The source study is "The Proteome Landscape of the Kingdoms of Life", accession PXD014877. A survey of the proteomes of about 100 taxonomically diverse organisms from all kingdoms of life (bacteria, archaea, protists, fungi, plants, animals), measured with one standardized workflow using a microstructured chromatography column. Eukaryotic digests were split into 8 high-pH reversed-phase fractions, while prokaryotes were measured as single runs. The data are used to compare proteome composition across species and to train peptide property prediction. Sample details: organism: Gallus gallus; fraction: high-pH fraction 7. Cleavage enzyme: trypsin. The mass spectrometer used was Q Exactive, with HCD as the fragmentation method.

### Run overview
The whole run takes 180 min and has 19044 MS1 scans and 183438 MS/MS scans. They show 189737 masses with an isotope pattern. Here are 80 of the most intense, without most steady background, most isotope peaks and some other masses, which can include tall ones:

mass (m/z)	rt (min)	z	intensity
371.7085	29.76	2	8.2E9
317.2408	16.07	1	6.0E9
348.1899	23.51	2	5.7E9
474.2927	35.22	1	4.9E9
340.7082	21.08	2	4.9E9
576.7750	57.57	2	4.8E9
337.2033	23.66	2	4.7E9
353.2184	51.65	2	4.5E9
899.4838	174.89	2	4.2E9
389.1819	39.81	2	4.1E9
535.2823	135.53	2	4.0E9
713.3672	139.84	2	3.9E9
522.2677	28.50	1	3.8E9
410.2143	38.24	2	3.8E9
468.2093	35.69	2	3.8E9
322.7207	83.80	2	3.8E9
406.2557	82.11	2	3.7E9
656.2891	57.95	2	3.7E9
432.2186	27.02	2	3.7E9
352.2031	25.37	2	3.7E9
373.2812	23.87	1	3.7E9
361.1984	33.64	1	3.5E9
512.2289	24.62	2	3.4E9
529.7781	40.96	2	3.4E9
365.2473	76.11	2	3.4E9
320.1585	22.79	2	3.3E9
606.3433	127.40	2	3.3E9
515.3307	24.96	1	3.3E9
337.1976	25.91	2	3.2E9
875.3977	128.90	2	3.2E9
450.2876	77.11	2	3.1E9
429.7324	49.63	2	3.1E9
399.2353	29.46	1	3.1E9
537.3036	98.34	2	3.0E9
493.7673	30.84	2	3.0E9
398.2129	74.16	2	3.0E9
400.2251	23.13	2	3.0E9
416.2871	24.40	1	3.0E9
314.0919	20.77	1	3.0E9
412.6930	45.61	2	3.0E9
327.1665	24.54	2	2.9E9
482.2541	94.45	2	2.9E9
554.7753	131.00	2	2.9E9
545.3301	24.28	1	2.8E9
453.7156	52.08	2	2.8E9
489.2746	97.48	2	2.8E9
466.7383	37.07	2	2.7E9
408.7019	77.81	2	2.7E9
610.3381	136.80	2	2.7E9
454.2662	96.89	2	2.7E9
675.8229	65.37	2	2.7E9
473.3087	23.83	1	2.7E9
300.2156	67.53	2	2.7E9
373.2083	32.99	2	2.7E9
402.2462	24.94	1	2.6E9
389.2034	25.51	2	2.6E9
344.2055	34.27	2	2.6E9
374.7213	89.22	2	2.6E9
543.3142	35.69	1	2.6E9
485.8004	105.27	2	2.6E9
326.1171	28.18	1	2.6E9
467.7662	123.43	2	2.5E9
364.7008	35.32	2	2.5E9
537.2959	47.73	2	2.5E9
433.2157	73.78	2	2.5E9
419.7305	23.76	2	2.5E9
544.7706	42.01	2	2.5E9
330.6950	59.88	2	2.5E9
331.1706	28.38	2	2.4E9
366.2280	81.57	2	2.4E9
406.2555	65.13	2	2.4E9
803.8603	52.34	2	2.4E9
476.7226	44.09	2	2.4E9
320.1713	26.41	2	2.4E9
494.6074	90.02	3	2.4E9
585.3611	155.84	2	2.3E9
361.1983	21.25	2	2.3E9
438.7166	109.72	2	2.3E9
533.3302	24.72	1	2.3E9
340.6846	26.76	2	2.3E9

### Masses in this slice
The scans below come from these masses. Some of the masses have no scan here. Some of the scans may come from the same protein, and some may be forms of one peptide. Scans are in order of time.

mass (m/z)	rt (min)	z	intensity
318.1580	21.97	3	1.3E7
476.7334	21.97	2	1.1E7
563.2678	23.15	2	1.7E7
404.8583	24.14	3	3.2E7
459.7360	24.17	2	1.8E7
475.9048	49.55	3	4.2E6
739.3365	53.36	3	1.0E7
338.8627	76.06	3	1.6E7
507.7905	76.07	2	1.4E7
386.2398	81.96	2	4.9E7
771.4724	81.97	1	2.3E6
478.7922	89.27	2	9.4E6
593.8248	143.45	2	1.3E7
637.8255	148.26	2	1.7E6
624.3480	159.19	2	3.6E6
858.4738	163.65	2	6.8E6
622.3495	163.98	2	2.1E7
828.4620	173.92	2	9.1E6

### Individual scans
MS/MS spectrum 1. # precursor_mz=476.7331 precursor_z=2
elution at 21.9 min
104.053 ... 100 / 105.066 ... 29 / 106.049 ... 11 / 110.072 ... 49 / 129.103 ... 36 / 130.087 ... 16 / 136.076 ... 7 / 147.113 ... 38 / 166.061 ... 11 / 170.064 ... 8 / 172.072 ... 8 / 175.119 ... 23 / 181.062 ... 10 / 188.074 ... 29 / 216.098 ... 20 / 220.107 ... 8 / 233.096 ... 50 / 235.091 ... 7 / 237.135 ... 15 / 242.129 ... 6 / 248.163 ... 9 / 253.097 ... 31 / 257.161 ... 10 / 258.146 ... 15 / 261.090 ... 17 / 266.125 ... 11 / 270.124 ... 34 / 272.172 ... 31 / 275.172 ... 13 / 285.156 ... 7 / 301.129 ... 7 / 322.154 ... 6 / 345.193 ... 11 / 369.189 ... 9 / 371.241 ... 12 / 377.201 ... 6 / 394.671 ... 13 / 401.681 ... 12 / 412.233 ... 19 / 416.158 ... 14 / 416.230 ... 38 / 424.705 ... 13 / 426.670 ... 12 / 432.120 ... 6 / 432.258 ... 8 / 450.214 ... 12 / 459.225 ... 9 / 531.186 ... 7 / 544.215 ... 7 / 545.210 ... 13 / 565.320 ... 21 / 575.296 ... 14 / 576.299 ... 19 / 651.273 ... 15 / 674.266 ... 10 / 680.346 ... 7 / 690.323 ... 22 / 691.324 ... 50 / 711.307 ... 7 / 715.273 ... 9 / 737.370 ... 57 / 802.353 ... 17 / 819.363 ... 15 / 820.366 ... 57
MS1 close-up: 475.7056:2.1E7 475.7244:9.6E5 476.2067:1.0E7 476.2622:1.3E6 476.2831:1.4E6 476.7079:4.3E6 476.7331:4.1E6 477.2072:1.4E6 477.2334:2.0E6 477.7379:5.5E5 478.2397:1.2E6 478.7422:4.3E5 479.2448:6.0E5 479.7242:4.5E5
Proposed sequence: SQGDGHVPR 0.99
From: TRIO and F-actin binding protein (TRIOBP, A0A8V0Y8E6)
Assigned peaks:
mz,ion
175.119,y1
272.172,y2
371.241,y3
565.320,y5
680.346,y6
737.370,y7
369.189,y7^2+
216.098,b2
424.705,y8-17^2+
110.072,imm. H

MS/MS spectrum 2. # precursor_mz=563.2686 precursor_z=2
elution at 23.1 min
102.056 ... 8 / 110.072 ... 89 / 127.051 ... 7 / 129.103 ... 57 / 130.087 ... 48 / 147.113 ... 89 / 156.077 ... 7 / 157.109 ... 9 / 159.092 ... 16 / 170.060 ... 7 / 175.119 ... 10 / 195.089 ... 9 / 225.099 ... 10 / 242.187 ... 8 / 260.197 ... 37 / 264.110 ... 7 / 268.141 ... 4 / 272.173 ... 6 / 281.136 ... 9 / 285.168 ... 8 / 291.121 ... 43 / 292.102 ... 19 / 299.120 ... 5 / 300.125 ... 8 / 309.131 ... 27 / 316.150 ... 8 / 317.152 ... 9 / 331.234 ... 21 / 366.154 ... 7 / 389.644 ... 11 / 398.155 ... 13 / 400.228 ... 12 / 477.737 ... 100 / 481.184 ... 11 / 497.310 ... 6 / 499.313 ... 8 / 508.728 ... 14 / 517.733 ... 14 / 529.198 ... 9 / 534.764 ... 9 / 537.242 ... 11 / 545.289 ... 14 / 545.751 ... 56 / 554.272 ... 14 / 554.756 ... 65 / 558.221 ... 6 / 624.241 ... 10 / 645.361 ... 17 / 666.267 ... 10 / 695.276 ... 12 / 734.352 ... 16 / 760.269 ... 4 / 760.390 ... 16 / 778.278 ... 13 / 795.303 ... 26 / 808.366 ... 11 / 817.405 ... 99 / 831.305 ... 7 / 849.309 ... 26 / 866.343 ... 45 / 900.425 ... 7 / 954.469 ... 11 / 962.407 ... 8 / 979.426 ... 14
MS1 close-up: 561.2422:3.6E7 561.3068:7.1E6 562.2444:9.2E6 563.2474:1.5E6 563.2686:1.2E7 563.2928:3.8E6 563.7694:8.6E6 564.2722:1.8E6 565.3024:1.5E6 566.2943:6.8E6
Proposed sequence: GNHGDANEALK 0.99
From: TRIO and F-actin binding protein (TRIOBP, A0A8V0Y8E6)
Assigned peaks:
mz,ion
147.113,y1
260.197,y2
331.234,y3
645.361,y6
760.390,y7
817.405,y8
954.469,y9
477.737,y9^2+
534.764,y10^2+
309.131,b3
366.154,b4
481.184,b5
666.267,b7
795.303,b8
398.155,b8^2+
866.343,b9
979.426,b10
129.103,y1-18
130.087,y1-17
242.187,y2-18
291.121,b3-18
292.102,b3-17
778.278,b8-17
389.644,b8-17^2+
849.309,b9-17
962.407,b10-17
281.136,a3
554.272,precursor-18^2+
554.756,precursor-17^2+
195.089,internal HG
102.056,imm. E
110.072,imm. H

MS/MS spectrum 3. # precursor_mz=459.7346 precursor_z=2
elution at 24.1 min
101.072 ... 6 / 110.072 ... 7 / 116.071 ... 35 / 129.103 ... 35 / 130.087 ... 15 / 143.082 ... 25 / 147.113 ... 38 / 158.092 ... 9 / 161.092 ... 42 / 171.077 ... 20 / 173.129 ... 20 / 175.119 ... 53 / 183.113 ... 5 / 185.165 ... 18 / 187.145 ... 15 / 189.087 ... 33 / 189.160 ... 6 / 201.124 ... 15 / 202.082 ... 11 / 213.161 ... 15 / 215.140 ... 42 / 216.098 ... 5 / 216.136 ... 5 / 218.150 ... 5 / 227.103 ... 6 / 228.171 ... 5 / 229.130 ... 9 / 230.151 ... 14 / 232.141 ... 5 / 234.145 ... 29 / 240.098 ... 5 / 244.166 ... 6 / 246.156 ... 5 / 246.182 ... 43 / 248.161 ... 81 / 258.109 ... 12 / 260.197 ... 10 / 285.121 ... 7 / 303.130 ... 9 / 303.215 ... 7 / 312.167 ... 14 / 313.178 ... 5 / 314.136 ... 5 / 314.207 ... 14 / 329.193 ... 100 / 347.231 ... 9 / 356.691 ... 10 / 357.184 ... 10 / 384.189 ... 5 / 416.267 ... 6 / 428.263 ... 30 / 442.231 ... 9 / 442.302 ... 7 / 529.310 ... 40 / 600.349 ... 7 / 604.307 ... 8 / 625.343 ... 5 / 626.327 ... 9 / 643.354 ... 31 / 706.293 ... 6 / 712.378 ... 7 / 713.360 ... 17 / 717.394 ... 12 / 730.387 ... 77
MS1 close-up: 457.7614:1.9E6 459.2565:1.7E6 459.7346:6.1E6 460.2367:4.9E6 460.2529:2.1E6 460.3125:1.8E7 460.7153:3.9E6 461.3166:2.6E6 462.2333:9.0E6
Proposed sequence: STSNTVPGR 0.99
From: Fanconi anemia group I protein (FANCI, B0I564)
Assigned peaks:
mz,ion
175.119,y1
232.141,y2
329.193,y3
428.263,y4
529.310,y5
643.354,y6
730.387,y7
189.087,b2
158.092,y1-17
312.167,y3-17
625.343,y6-18
626.327,y6-17
313.178,y6-18^2+
712.378,y7-18
713.360,y7-17
356.691,y7-18^2+
357.184,y7-17^2+
171.077,b2-18
258.109,b3-18
161.092,a2
173.129,internal TV-28
183.113,internal TV-18
201.124,internal TV
202.082,internal SN
216.098,internal NT
285.121,internal TSN-18
303.130,internal TSN

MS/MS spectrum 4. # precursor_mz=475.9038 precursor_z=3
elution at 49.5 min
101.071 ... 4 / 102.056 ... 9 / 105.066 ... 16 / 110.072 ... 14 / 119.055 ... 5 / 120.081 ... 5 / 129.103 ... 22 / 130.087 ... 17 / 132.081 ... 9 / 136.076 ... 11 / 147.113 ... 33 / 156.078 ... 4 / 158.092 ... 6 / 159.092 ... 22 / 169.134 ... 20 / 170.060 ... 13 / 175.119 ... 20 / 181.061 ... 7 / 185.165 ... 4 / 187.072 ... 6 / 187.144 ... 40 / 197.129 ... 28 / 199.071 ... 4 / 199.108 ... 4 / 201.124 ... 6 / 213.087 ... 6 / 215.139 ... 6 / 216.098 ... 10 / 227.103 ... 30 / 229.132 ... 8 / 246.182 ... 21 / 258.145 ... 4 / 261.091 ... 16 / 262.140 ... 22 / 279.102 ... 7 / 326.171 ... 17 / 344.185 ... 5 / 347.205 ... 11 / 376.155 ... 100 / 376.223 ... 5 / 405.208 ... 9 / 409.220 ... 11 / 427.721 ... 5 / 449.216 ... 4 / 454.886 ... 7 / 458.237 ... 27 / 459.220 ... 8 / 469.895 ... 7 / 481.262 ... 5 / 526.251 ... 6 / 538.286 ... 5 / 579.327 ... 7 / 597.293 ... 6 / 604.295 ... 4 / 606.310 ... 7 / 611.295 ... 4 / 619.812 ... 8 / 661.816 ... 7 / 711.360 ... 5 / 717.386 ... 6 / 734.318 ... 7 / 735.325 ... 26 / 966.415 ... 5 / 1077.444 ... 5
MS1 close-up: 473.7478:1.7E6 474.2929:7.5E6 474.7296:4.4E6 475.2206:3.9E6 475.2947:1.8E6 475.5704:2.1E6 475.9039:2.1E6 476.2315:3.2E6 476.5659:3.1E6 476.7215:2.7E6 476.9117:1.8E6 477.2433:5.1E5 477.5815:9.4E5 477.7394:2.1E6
Proposed sequence: unassigned

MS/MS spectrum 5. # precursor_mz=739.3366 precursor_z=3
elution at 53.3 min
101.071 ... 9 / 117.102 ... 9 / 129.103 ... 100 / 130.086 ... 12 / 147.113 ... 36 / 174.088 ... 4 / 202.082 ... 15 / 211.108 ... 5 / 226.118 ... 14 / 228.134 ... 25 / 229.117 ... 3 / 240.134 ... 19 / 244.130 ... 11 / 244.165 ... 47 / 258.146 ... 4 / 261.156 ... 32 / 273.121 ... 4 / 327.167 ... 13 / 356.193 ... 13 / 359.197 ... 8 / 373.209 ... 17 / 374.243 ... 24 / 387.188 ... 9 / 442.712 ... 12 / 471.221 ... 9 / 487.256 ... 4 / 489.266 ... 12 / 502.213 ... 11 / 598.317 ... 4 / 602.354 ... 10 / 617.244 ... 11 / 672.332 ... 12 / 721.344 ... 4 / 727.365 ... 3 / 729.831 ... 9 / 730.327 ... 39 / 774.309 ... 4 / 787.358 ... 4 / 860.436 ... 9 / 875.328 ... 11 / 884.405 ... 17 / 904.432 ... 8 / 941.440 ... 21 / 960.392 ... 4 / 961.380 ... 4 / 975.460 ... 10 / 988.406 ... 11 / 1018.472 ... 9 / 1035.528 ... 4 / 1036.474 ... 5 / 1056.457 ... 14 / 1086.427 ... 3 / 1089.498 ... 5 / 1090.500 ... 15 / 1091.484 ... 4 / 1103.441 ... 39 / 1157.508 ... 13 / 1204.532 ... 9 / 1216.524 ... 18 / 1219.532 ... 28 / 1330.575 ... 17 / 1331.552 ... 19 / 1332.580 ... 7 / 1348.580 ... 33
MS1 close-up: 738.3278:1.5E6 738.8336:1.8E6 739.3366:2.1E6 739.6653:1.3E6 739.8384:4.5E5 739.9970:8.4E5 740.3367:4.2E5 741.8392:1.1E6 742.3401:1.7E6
Proposed sequence: VQQLEEM(+15.99)GQTDGPDGQNPEK 0.90
From: Fanconi anemia group I protein (FANCI, B0I564)
Assigned peaks:
mz,ion
147.113,y1
373.209,y3
487.256,y4
244.130,y4^2+
672.332,y6
787.358,y7
884.405,y8
442.712,y8^2+
941.440,y9
471.221,y9^2+
1056.457,y10
1157.508,y11
228.134,b2
356.193,b3
598.317,b5
727.365,b6
1332.580,b12
129.103,y1-18
130.086,y1-17
258.146,y2-18
211.108,b2-17
101.071,imm. Q

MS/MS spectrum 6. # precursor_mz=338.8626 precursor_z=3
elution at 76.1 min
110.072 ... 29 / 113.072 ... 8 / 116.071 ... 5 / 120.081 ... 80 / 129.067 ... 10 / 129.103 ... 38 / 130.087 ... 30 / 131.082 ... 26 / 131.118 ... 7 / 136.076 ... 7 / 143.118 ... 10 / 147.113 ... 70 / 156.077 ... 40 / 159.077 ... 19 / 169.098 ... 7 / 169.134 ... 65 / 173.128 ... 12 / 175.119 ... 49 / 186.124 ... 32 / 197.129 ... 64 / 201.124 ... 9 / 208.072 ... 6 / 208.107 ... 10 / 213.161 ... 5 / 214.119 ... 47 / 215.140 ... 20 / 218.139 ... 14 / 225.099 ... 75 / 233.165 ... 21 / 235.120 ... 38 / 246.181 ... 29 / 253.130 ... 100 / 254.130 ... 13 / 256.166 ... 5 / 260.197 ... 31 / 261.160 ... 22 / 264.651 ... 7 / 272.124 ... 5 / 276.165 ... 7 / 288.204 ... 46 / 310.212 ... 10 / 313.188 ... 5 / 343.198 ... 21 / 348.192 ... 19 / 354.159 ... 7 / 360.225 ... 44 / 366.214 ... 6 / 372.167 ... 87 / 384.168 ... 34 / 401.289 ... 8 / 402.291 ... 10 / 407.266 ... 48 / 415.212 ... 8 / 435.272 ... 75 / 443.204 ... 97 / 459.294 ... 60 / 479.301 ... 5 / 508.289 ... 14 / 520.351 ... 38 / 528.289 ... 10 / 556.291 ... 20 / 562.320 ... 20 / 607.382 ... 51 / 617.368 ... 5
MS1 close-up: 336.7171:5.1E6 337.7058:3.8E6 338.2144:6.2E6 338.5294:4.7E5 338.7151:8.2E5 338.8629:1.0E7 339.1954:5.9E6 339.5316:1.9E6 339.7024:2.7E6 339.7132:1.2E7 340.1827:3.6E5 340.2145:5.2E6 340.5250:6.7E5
Proposed sequence: SHFAIVNVK 0.99
From: Fanconi anemia group I protein (FANCI, B0I564)
Assigned peaks:
mz,ion
147.113,y1
246.181,y2
360.225,y3
459.294,y4
225.099,b2
372.167,b3
443.204,b4
556.291,b5
129.103,y1-18
130.087,y1-17
343.198,y3-17
354.159,b3-18
415.212,a4
313.188,internal VNV
110.072,imm. H
120.081,imm. F

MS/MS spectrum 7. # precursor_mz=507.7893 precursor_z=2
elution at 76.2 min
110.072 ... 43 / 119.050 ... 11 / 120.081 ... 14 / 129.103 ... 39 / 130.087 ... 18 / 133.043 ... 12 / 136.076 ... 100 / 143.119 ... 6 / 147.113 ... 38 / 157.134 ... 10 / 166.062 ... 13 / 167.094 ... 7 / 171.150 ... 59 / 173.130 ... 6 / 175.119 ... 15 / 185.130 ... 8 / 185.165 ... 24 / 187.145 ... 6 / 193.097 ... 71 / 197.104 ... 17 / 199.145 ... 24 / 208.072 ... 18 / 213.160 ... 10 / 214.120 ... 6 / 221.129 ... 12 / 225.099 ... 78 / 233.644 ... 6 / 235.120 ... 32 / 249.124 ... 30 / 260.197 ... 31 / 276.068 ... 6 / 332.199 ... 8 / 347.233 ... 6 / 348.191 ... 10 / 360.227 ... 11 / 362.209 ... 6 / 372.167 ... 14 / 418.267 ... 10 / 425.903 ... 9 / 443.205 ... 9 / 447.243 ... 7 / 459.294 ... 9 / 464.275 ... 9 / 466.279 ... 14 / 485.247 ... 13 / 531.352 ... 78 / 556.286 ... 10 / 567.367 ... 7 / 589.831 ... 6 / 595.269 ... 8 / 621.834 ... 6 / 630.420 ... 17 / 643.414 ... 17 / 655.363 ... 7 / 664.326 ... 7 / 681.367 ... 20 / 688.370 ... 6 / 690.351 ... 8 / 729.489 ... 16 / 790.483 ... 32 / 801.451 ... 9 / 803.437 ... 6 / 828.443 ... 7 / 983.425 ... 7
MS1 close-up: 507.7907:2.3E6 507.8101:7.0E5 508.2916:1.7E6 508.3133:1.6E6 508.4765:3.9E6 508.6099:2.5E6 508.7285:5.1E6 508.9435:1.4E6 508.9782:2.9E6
Same neutral mass as scan 6, at another charge and at about the same time. The peaks in common include scan 6's b2, b3, b4, b5, y1, y3 and y4.
Proposed sequence: SHFAIVNVK 0.99
From: Fanconi anemia group I protein (FANCI, B0I564)
Assigned peaks:
mz,ion
147.113,y1
360.227,y3
459.294,y4
643.414,y6
790.483,y7
464.275,y8^2+
225.099,b2
372.167,b3
443.205,b4
556.286,b5
655.363,b6
129.103,y1-18
130.087,y1-17
197.104,a2
332.199,internal FAI
110.072,imm. H
120.081,imm. F

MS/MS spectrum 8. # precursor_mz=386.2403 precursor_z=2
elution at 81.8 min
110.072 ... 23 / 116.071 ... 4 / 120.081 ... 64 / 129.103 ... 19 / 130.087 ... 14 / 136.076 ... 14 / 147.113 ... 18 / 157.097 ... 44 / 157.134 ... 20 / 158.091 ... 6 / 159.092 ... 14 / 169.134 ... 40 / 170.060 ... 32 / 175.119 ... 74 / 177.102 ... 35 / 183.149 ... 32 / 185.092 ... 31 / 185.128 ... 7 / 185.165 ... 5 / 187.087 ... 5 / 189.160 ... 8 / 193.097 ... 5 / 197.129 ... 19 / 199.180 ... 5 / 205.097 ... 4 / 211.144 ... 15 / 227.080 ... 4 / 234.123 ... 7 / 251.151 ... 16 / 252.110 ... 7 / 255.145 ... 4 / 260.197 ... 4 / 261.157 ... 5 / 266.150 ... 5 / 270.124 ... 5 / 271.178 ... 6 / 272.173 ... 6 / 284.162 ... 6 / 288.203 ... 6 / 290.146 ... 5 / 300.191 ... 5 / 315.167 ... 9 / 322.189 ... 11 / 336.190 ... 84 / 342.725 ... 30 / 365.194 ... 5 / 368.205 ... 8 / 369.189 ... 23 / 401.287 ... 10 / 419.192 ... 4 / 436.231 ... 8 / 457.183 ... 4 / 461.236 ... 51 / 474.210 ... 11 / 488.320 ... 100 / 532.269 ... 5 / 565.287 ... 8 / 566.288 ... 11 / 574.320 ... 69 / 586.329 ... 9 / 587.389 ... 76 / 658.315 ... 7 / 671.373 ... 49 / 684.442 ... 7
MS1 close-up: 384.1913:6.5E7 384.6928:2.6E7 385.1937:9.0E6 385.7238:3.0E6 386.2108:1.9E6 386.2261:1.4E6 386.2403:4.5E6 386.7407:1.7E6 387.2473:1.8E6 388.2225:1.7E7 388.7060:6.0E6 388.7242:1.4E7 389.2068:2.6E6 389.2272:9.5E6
Proposed sequence: SPVSLLR 0.95
From: Fanconi anemia group I protein (FANCI, B0I564) (or a close relative)
Assigned peaks:
mz,ion
175.119,y1
288.203,y2
401.287,y3
488.320,y4
587.389,y5
684.442,y6
342.725,y6^2+
185.092,b2
284.162,b3
158.091,y1-17
271.178,y2-17
266.150,b3-18
157.097,a2
300.191,internal VSL

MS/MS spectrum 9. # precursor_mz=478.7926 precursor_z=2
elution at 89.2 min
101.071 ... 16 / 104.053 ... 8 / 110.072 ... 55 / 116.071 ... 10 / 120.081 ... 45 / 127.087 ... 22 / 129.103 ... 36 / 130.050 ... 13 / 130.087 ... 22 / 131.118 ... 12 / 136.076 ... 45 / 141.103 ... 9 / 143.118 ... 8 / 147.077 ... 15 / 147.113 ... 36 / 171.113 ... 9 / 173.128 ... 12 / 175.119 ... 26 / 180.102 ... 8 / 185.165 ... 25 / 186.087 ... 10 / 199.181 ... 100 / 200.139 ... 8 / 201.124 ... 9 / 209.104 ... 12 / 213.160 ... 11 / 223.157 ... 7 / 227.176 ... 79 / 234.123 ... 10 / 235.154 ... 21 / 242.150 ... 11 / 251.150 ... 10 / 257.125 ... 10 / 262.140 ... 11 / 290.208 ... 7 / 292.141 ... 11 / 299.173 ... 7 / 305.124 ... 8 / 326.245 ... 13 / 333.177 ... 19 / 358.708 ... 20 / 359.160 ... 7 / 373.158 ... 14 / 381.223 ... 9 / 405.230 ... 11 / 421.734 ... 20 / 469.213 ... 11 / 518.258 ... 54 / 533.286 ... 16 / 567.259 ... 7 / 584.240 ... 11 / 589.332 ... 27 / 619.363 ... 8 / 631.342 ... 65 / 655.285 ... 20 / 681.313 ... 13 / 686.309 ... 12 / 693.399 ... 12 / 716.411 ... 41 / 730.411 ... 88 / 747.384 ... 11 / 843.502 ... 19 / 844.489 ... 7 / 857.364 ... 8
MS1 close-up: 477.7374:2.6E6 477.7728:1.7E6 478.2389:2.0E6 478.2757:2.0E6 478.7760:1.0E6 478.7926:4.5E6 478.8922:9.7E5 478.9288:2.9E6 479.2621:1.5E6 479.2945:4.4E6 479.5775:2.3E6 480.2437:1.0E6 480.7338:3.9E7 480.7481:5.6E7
Proposed sequence: LLVLGQADK 0.99
From: Fanconi anemia group I protein (FANCI, B0I564)
Assigned peaks:
mz,ion
147.113,y1
262.140,y2
333.177,y3
518.258,y5
631.342,y6
730.411,y7
843.502,y8
227.176,b2
326.245,b3
129.103,y1-18
130.087,y1-17
199.181,a2
257.125,internal GQA
299.173,internal LGQ
101.071,imm. Q

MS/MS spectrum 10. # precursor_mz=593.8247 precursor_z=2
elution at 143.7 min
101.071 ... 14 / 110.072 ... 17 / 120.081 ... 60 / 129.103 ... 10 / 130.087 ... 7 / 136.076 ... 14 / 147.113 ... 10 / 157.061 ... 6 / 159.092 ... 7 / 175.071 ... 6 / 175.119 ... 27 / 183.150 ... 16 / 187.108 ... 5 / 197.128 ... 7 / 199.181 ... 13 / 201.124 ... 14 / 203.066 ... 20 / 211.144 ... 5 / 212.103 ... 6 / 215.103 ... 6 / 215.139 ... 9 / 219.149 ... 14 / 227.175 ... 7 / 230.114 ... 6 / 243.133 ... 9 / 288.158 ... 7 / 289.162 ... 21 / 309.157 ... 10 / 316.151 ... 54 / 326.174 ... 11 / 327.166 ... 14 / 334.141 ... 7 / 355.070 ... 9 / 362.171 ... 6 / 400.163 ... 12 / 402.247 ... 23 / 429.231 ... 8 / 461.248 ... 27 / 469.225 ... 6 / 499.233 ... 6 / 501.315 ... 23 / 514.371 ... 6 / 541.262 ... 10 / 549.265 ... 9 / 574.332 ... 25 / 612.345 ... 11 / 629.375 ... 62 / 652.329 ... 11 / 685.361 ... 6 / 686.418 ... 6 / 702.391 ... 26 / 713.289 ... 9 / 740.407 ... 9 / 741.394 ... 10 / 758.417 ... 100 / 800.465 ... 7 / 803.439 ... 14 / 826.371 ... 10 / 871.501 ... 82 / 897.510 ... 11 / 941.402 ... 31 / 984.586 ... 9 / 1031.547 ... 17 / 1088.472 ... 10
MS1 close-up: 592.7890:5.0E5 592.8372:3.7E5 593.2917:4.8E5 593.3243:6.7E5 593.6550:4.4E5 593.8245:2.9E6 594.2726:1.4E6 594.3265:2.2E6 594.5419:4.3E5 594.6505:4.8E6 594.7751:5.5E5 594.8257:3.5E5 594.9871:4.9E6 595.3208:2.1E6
Proposed sequence: SDILEQVLNR 0.99
From: Fanconi anemia group I protein (FANCI, B0I564)
Assigned peaks:
mz,ion
175.119,y1
289.162,y2
402.247,y3
501.315,y4
629.375,y5
758.417,y6
871.501,y7
984.586,y8
203.066,b2
316.151,b3
429.231,b4
612.345,y5-17
740.407,y6-18
741.394,y6-17
175.071,a2
288.158,a3
199.181,internal IL-28
215.139,internal LE-28
227.175,internal IL
243.133,internal LE
101.071,imm. Q
Likely co-fragmented peptide: VDPTQPIDLTQLTNAR/3 at m/z 594.65, with b2 215.103, y4 461.248, b5 541.262, y5 574.332, y6 702.391, y7 803.439, y9 1031.547

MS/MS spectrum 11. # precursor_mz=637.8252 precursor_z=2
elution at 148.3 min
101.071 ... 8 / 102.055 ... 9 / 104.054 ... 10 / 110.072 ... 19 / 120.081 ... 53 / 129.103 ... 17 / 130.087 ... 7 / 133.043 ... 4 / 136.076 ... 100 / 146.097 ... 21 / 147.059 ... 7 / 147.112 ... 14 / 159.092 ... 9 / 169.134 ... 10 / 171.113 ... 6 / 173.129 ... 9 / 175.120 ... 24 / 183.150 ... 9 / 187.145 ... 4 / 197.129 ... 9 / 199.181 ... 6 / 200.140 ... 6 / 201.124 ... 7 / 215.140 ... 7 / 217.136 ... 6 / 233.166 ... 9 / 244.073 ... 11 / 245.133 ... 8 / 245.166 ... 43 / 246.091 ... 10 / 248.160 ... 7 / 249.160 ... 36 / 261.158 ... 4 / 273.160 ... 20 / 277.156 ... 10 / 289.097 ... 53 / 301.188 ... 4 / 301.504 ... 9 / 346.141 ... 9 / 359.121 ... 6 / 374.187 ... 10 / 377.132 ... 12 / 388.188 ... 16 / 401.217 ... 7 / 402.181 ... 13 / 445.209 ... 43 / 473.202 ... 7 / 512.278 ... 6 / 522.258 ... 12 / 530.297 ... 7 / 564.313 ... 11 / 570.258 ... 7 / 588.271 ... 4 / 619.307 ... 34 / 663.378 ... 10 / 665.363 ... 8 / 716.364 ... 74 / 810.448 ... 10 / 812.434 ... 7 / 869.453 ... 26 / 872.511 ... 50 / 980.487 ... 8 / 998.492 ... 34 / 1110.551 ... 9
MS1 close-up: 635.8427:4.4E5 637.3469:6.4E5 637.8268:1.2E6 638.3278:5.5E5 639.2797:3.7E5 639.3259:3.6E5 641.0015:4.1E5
Proposed sequence: LYEGFYDVLR 0.99
From: Fanconi anemia group I protein (FANCI, B0I564)
Assigned peaks:
mz,ion
175.120,y1
665.363,y5
812.434,y6
869.453,y7
998.492,y8
277.156,b2
980.487,y8-18
388.188,b3-18
445.209,b4-18
249.160,a2
102.055,imm. E
120.081,imm. F
136.076,imm. Y

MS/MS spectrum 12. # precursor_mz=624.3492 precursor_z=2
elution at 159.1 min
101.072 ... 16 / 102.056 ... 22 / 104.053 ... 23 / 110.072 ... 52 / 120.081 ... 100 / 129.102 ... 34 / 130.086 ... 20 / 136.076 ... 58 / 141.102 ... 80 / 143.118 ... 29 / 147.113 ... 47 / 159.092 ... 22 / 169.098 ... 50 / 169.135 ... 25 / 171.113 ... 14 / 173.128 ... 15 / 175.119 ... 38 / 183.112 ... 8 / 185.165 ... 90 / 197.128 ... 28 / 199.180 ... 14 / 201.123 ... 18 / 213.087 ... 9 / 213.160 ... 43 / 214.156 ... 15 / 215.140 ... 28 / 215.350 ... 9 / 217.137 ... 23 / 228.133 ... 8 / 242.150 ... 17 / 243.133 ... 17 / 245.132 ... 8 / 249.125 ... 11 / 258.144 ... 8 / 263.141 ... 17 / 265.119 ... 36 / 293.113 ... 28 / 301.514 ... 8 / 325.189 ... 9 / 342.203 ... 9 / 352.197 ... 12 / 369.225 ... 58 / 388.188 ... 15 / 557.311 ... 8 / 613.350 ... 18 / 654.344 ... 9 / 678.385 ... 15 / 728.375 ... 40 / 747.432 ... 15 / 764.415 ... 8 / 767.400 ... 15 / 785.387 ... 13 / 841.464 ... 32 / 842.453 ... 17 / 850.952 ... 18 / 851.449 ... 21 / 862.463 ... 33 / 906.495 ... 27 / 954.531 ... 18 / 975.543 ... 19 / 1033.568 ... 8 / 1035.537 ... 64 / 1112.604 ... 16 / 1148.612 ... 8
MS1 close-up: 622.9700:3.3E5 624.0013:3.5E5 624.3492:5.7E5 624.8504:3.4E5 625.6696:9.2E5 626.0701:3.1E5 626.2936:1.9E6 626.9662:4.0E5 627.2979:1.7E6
Proposed sequence: VLEEVDW(+3.99)LIK 0.85; other 0.15
From: Fanconi anemia group I protein (FANCI, B0I564)
Assigned peaks:
mz,ion
147.113,y1
678.385,y5
906.495,y7
1035.537,y8
1148.612,y9
213.160,b2
342.203,b3
129.102,y1-18
130.086,y1-17
185.165,a2
102.056,imm. E
159.092,imm. W

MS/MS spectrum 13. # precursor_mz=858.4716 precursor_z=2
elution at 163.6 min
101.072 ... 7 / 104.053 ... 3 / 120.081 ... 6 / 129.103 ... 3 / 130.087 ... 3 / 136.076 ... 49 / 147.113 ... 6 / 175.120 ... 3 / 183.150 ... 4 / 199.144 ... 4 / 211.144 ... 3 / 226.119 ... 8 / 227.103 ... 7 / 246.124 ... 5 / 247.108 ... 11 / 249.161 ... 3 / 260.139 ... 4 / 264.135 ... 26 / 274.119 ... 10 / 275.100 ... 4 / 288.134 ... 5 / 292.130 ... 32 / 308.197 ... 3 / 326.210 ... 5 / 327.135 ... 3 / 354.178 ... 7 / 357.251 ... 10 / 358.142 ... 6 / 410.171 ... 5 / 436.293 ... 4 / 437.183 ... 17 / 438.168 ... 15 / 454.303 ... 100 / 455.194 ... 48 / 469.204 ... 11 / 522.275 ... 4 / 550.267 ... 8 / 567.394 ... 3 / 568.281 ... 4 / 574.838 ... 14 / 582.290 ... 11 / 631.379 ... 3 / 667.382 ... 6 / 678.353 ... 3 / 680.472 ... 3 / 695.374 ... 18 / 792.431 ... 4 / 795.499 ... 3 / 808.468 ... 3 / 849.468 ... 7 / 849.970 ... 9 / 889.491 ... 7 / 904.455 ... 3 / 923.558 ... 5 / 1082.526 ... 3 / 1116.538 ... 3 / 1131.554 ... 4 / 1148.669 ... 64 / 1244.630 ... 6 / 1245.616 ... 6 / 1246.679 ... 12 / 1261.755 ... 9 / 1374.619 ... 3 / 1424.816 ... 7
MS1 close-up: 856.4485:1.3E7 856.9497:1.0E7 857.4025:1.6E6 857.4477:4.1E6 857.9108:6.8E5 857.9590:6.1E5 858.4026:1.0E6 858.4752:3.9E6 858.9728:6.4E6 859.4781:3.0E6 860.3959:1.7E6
Proposed sequence: QYYLPQQDLLPPLK 0.99
From: Fanconi anemia group I protein (FANCI, B0I564)
Assigned peaks:
mz,ion
147.113,y1
357.251,y3
454.303,y4
680.472,y6
795.499,y7
923.558,y8
1148.669,y10
574.838,y10^2+
1261.755,y11
631.379,y11^2+
1424.816,y12
292.130,b2
455.194,b3
568.281,b4
129.103,y1-18
130.087,y1-17
436.293,y4-18
274.119,b2-18
275.100,b2-17
437.183,b3-18
438.168,b3-17
550.267,b4-18
1131.554,b9-18
1244.630,b10-18
1245.616,b10-17
101.072,a1
264.135,a2
849.468,precursor-18^2+
183.150,internal LP-28
211.144,internal LP
226.119,internal PQ
308.197,internal LPP
327.135,internal YY
354.178,internal PQQ
469.204,internal PQQD
582.290,internal PQQDL
695.374,internal PQQDLL
136.076,imm. Y
849.970,precursor-18^2+ isotope

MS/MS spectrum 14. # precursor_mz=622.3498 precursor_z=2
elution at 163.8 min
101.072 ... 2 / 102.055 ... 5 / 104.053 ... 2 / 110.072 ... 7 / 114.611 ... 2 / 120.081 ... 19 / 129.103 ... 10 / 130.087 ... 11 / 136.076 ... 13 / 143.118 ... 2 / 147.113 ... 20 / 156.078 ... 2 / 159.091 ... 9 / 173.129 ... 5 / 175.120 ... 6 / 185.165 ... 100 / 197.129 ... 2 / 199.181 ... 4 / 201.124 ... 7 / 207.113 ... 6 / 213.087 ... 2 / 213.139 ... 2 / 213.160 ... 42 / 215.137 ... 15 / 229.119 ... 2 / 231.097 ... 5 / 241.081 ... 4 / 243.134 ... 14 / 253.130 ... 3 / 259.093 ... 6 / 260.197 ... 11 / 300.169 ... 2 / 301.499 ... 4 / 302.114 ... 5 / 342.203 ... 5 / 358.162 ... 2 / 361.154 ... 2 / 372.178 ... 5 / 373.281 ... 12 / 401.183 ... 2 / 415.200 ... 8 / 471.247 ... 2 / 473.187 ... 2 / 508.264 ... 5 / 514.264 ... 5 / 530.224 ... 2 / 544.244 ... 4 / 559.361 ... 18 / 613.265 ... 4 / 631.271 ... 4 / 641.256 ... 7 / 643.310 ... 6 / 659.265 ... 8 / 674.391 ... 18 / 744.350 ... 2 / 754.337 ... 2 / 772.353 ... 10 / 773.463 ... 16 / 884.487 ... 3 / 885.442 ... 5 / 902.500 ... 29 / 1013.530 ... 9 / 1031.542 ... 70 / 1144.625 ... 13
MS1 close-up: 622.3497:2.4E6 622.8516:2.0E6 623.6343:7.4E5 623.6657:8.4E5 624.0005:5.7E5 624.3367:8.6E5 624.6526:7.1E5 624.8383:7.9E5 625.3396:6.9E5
Relative to scan 12, the neutral mass is about 4.00 Da lighter. Recurring here: scan 12's b2, b3 and y1. Moved by the same mass: scan 12's y5 to 674.391, y7 to 902.500, y8 to 1031.542, y9 to 1144.625.
Proposed sequence: VLEEVDWLIK 0.99
From: Fanconi anemia group I protein (FANCI, B0I564)
Assigned peaks:
mz,ion
147.113,y1
260.197,y2
373.281,y3
559.361,y4
674.391,y5
773.463,y6
902.500,y7
1031.542,y8
1144.625,y9
213.160,b2
342.203,b3
471.247,b4
129.103,y1-18
130.087,y1-17
884.487,y7-18
1013.530,y8-18
185.165,a2
201.124,internal EV-28
229.119,internal EV
231.097,internal EE-28
241.081,internal EE-18
243.134,internal LE
259.093,internal EE
300.169,internal WL
302.114,internal DW
358.162,internal EEV
372.178,internal LEE
401.183,internal VDW
415.200,internal DWL
473.187,internal EEVD
514.264,internal VDWL
530.224,internal EVDW
102.055,imm. E
159.091,imm. W

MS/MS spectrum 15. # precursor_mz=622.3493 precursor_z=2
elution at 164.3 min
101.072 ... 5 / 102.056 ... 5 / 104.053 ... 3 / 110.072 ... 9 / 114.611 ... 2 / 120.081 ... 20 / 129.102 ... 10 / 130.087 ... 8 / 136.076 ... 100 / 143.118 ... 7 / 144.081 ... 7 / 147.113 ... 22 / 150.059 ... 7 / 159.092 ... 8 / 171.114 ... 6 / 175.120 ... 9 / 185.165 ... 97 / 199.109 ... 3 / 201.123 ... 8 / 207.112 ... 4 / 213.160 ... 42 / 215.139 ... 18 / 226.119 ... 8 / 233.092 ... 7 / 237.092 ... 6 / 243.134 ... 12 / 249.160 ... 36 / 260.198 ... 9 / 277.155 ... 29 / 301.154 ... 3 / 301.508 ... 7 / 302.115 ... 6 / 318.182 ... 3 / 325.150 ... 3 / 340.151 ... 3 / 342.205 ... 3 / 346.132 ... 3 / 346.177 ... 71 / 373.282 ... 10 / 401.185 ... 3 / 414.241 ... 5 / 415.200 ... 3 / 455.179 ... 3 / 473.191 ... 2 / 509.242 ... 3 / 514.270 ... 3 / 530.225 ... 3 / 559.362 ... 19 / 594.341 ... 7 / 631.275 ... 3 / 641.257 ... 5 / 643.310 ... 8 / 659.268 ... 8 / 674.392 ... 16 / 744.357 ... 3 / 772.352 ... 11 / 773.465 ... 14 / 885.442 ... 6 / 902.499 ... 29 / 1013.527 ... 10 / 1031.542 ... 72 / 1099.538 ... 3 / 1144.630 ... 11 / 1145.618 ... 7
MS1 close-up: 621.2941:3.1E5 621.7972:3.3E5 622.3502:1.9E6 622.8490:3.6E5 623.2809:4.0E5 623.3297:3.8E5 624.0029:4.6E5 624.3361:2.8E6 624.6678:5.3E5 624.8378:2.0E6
The same precursor as scan 14. The peaks in common include scan 14's y2, y3, y4, y5, y6, y7, y8 and y9.
Proposed sequence: VLEEVDWLIK 0.99
From: Fanconi anemia group I protein (FANCI, B0I564)
Assigned peaks:
mz,ion
147.113,y1
260.198,y2
373.282,y3
559.362,y4
674.392,y5
773.465,y6
902.499,y7
1031.542,y8
1144.630,y9
213.160,b2
342.205,b3
129.102,y1-18
130.087,y1-17
1013.527,y8-18
185.165,a2
215.139,internal LE-28
243.134,internal LE
302.115,internal DW
401.185,internal VDW
415.200,internal DWL
473.191,internal EEVD
514.270,internal VDWL
530.225,internal EVDW
102.056,imm. E
159.092,imm. W

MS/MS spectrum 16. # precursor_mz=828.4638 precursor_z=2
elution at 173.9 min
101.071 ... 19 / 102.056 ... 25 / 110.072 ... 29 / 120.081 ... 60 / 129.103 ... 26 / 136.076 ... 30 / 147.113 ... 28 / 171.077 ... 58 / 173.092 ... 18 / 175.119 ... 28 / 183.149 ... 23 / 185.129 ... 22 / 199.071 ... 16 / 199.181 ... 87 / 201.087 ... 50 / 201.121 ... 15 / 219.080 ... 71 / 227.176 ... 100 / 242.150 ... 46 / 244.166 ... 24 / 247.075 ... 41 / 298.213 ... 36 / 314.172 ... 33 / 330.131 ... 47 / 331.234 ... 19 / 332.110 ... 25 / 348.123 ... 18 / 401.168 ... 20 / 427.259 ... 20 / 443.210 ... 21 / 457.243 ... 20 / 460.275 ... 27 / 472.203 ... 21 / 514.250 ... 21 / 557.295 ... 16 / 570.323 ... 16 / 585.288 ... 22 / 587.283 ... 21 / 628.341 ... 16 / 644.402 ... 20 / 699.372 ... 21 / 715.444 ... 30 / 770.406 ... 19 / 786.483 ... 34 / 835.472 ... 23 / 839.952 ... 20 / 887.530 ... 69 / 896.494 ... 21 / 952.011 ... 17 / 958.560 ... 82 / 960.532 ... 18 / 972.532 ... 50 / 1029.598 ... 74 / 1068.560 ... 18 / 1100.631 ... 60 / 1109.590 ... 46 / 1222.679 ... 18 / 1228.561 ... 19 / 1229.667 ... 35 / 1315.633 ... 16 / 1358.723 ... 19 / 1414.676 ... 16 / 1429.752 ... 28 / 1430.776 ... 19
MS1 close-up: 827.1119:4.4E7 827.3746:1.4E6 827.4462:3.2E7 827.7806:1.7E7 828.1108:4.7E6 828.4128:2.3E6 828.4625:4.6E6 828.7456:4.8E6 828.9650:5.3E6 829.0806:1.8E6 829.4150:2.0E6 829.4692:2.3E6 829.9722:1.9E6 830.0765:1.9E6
Proposed sequence: LLAEEAAATAAAIEALK 0.99
From: TRIO and F-actin binding protein (TRIOBP, A0A8V0Y8E6)
Assigned peaks:
mz,ion
147.113,y1
331.234,y3
460.275,y4
644.402,y6
715.444,y7
786.483,y8
887.530,y9
958.560,y10
1029.598,y11
1100.631,y12
1229.667,y13
1358.723,y14
1429.752,y15
227.176,b2
298.213,b3
427.259,b4
129.103,y1-18
199.181,a2
314.172,internal LAE
330.131,internal AEE
401.168,internal AEEA
102.056,imm. E
Likely co-fragmented peptide: DMTSEQLDDILLHHTEIVFAR/3 at m/z 828.41, with y1 175.119, b2 247.075, b3 348.123, y7 835.472, y8 972.532, y9 1109.590, y10 1222.679

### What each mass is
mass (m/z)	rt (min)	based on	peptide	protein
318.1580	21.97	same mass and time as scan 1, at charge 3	SQGDGHVPR	TRIOBP
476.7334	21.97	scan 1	SQGDGHVPR	TRIOBP
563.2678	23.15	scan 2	GNHGDANEALK	TRIOBP
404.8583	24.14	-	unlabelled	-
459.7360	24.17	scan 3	STSNTVPGR	FANCI
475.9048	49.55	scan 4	unlabelled	-
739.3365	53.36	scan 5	VQQLEEM(+15.99)GQTDGPDGQNPEK	FANCI
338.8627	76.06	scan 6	SHFAIVNVK	FANCI
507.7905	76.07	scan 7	SHFAIVNVK	FANCI
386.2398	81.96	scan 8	SPVSLLR	FANCI (or a close relative)
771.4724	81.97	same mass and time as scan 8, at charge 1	SPVSLLR	FANCI (or a close relative)
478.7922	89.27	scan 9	LLVLGQADK	FANCI
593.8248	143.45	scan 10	SDILEQVLNR	FANCI
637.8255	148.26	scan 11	LYEGFYDVLR	FANCI
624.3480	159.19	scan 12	VLEEVDW(+3.99)LIK	FANCI
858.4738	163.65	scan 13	QYYLPQQDLLPPLK	FANCI
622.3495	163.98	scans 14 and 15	VLEEVDWLIK	FANCI
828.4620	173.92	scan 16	LLAEEAAATAAAIEALK	TRIOBP

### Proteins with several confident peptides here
- Scans 1, 2 and 16: 3 peptides of TRIO and F-actin binding protein (TRIOBP, A0A8V0Y8E6). These scans cover residues 1056-1066, 1092-1100 and 1144-1160 of its 1365 residues.
- Scans 3, 5, 6, 7, 8, 9, 10, 11, 12, 13, 14 and 15: 9 peptides of Fanconi anemia group I protein (FANCI, B0I564). These scans cover residues 440-449, 607-616, 635-648, 853-872, 1040-1046, 1069-1077, 1085-1103 and 1182-1190 of its 1338 residues. 1 of the peptides could also come from a close relative.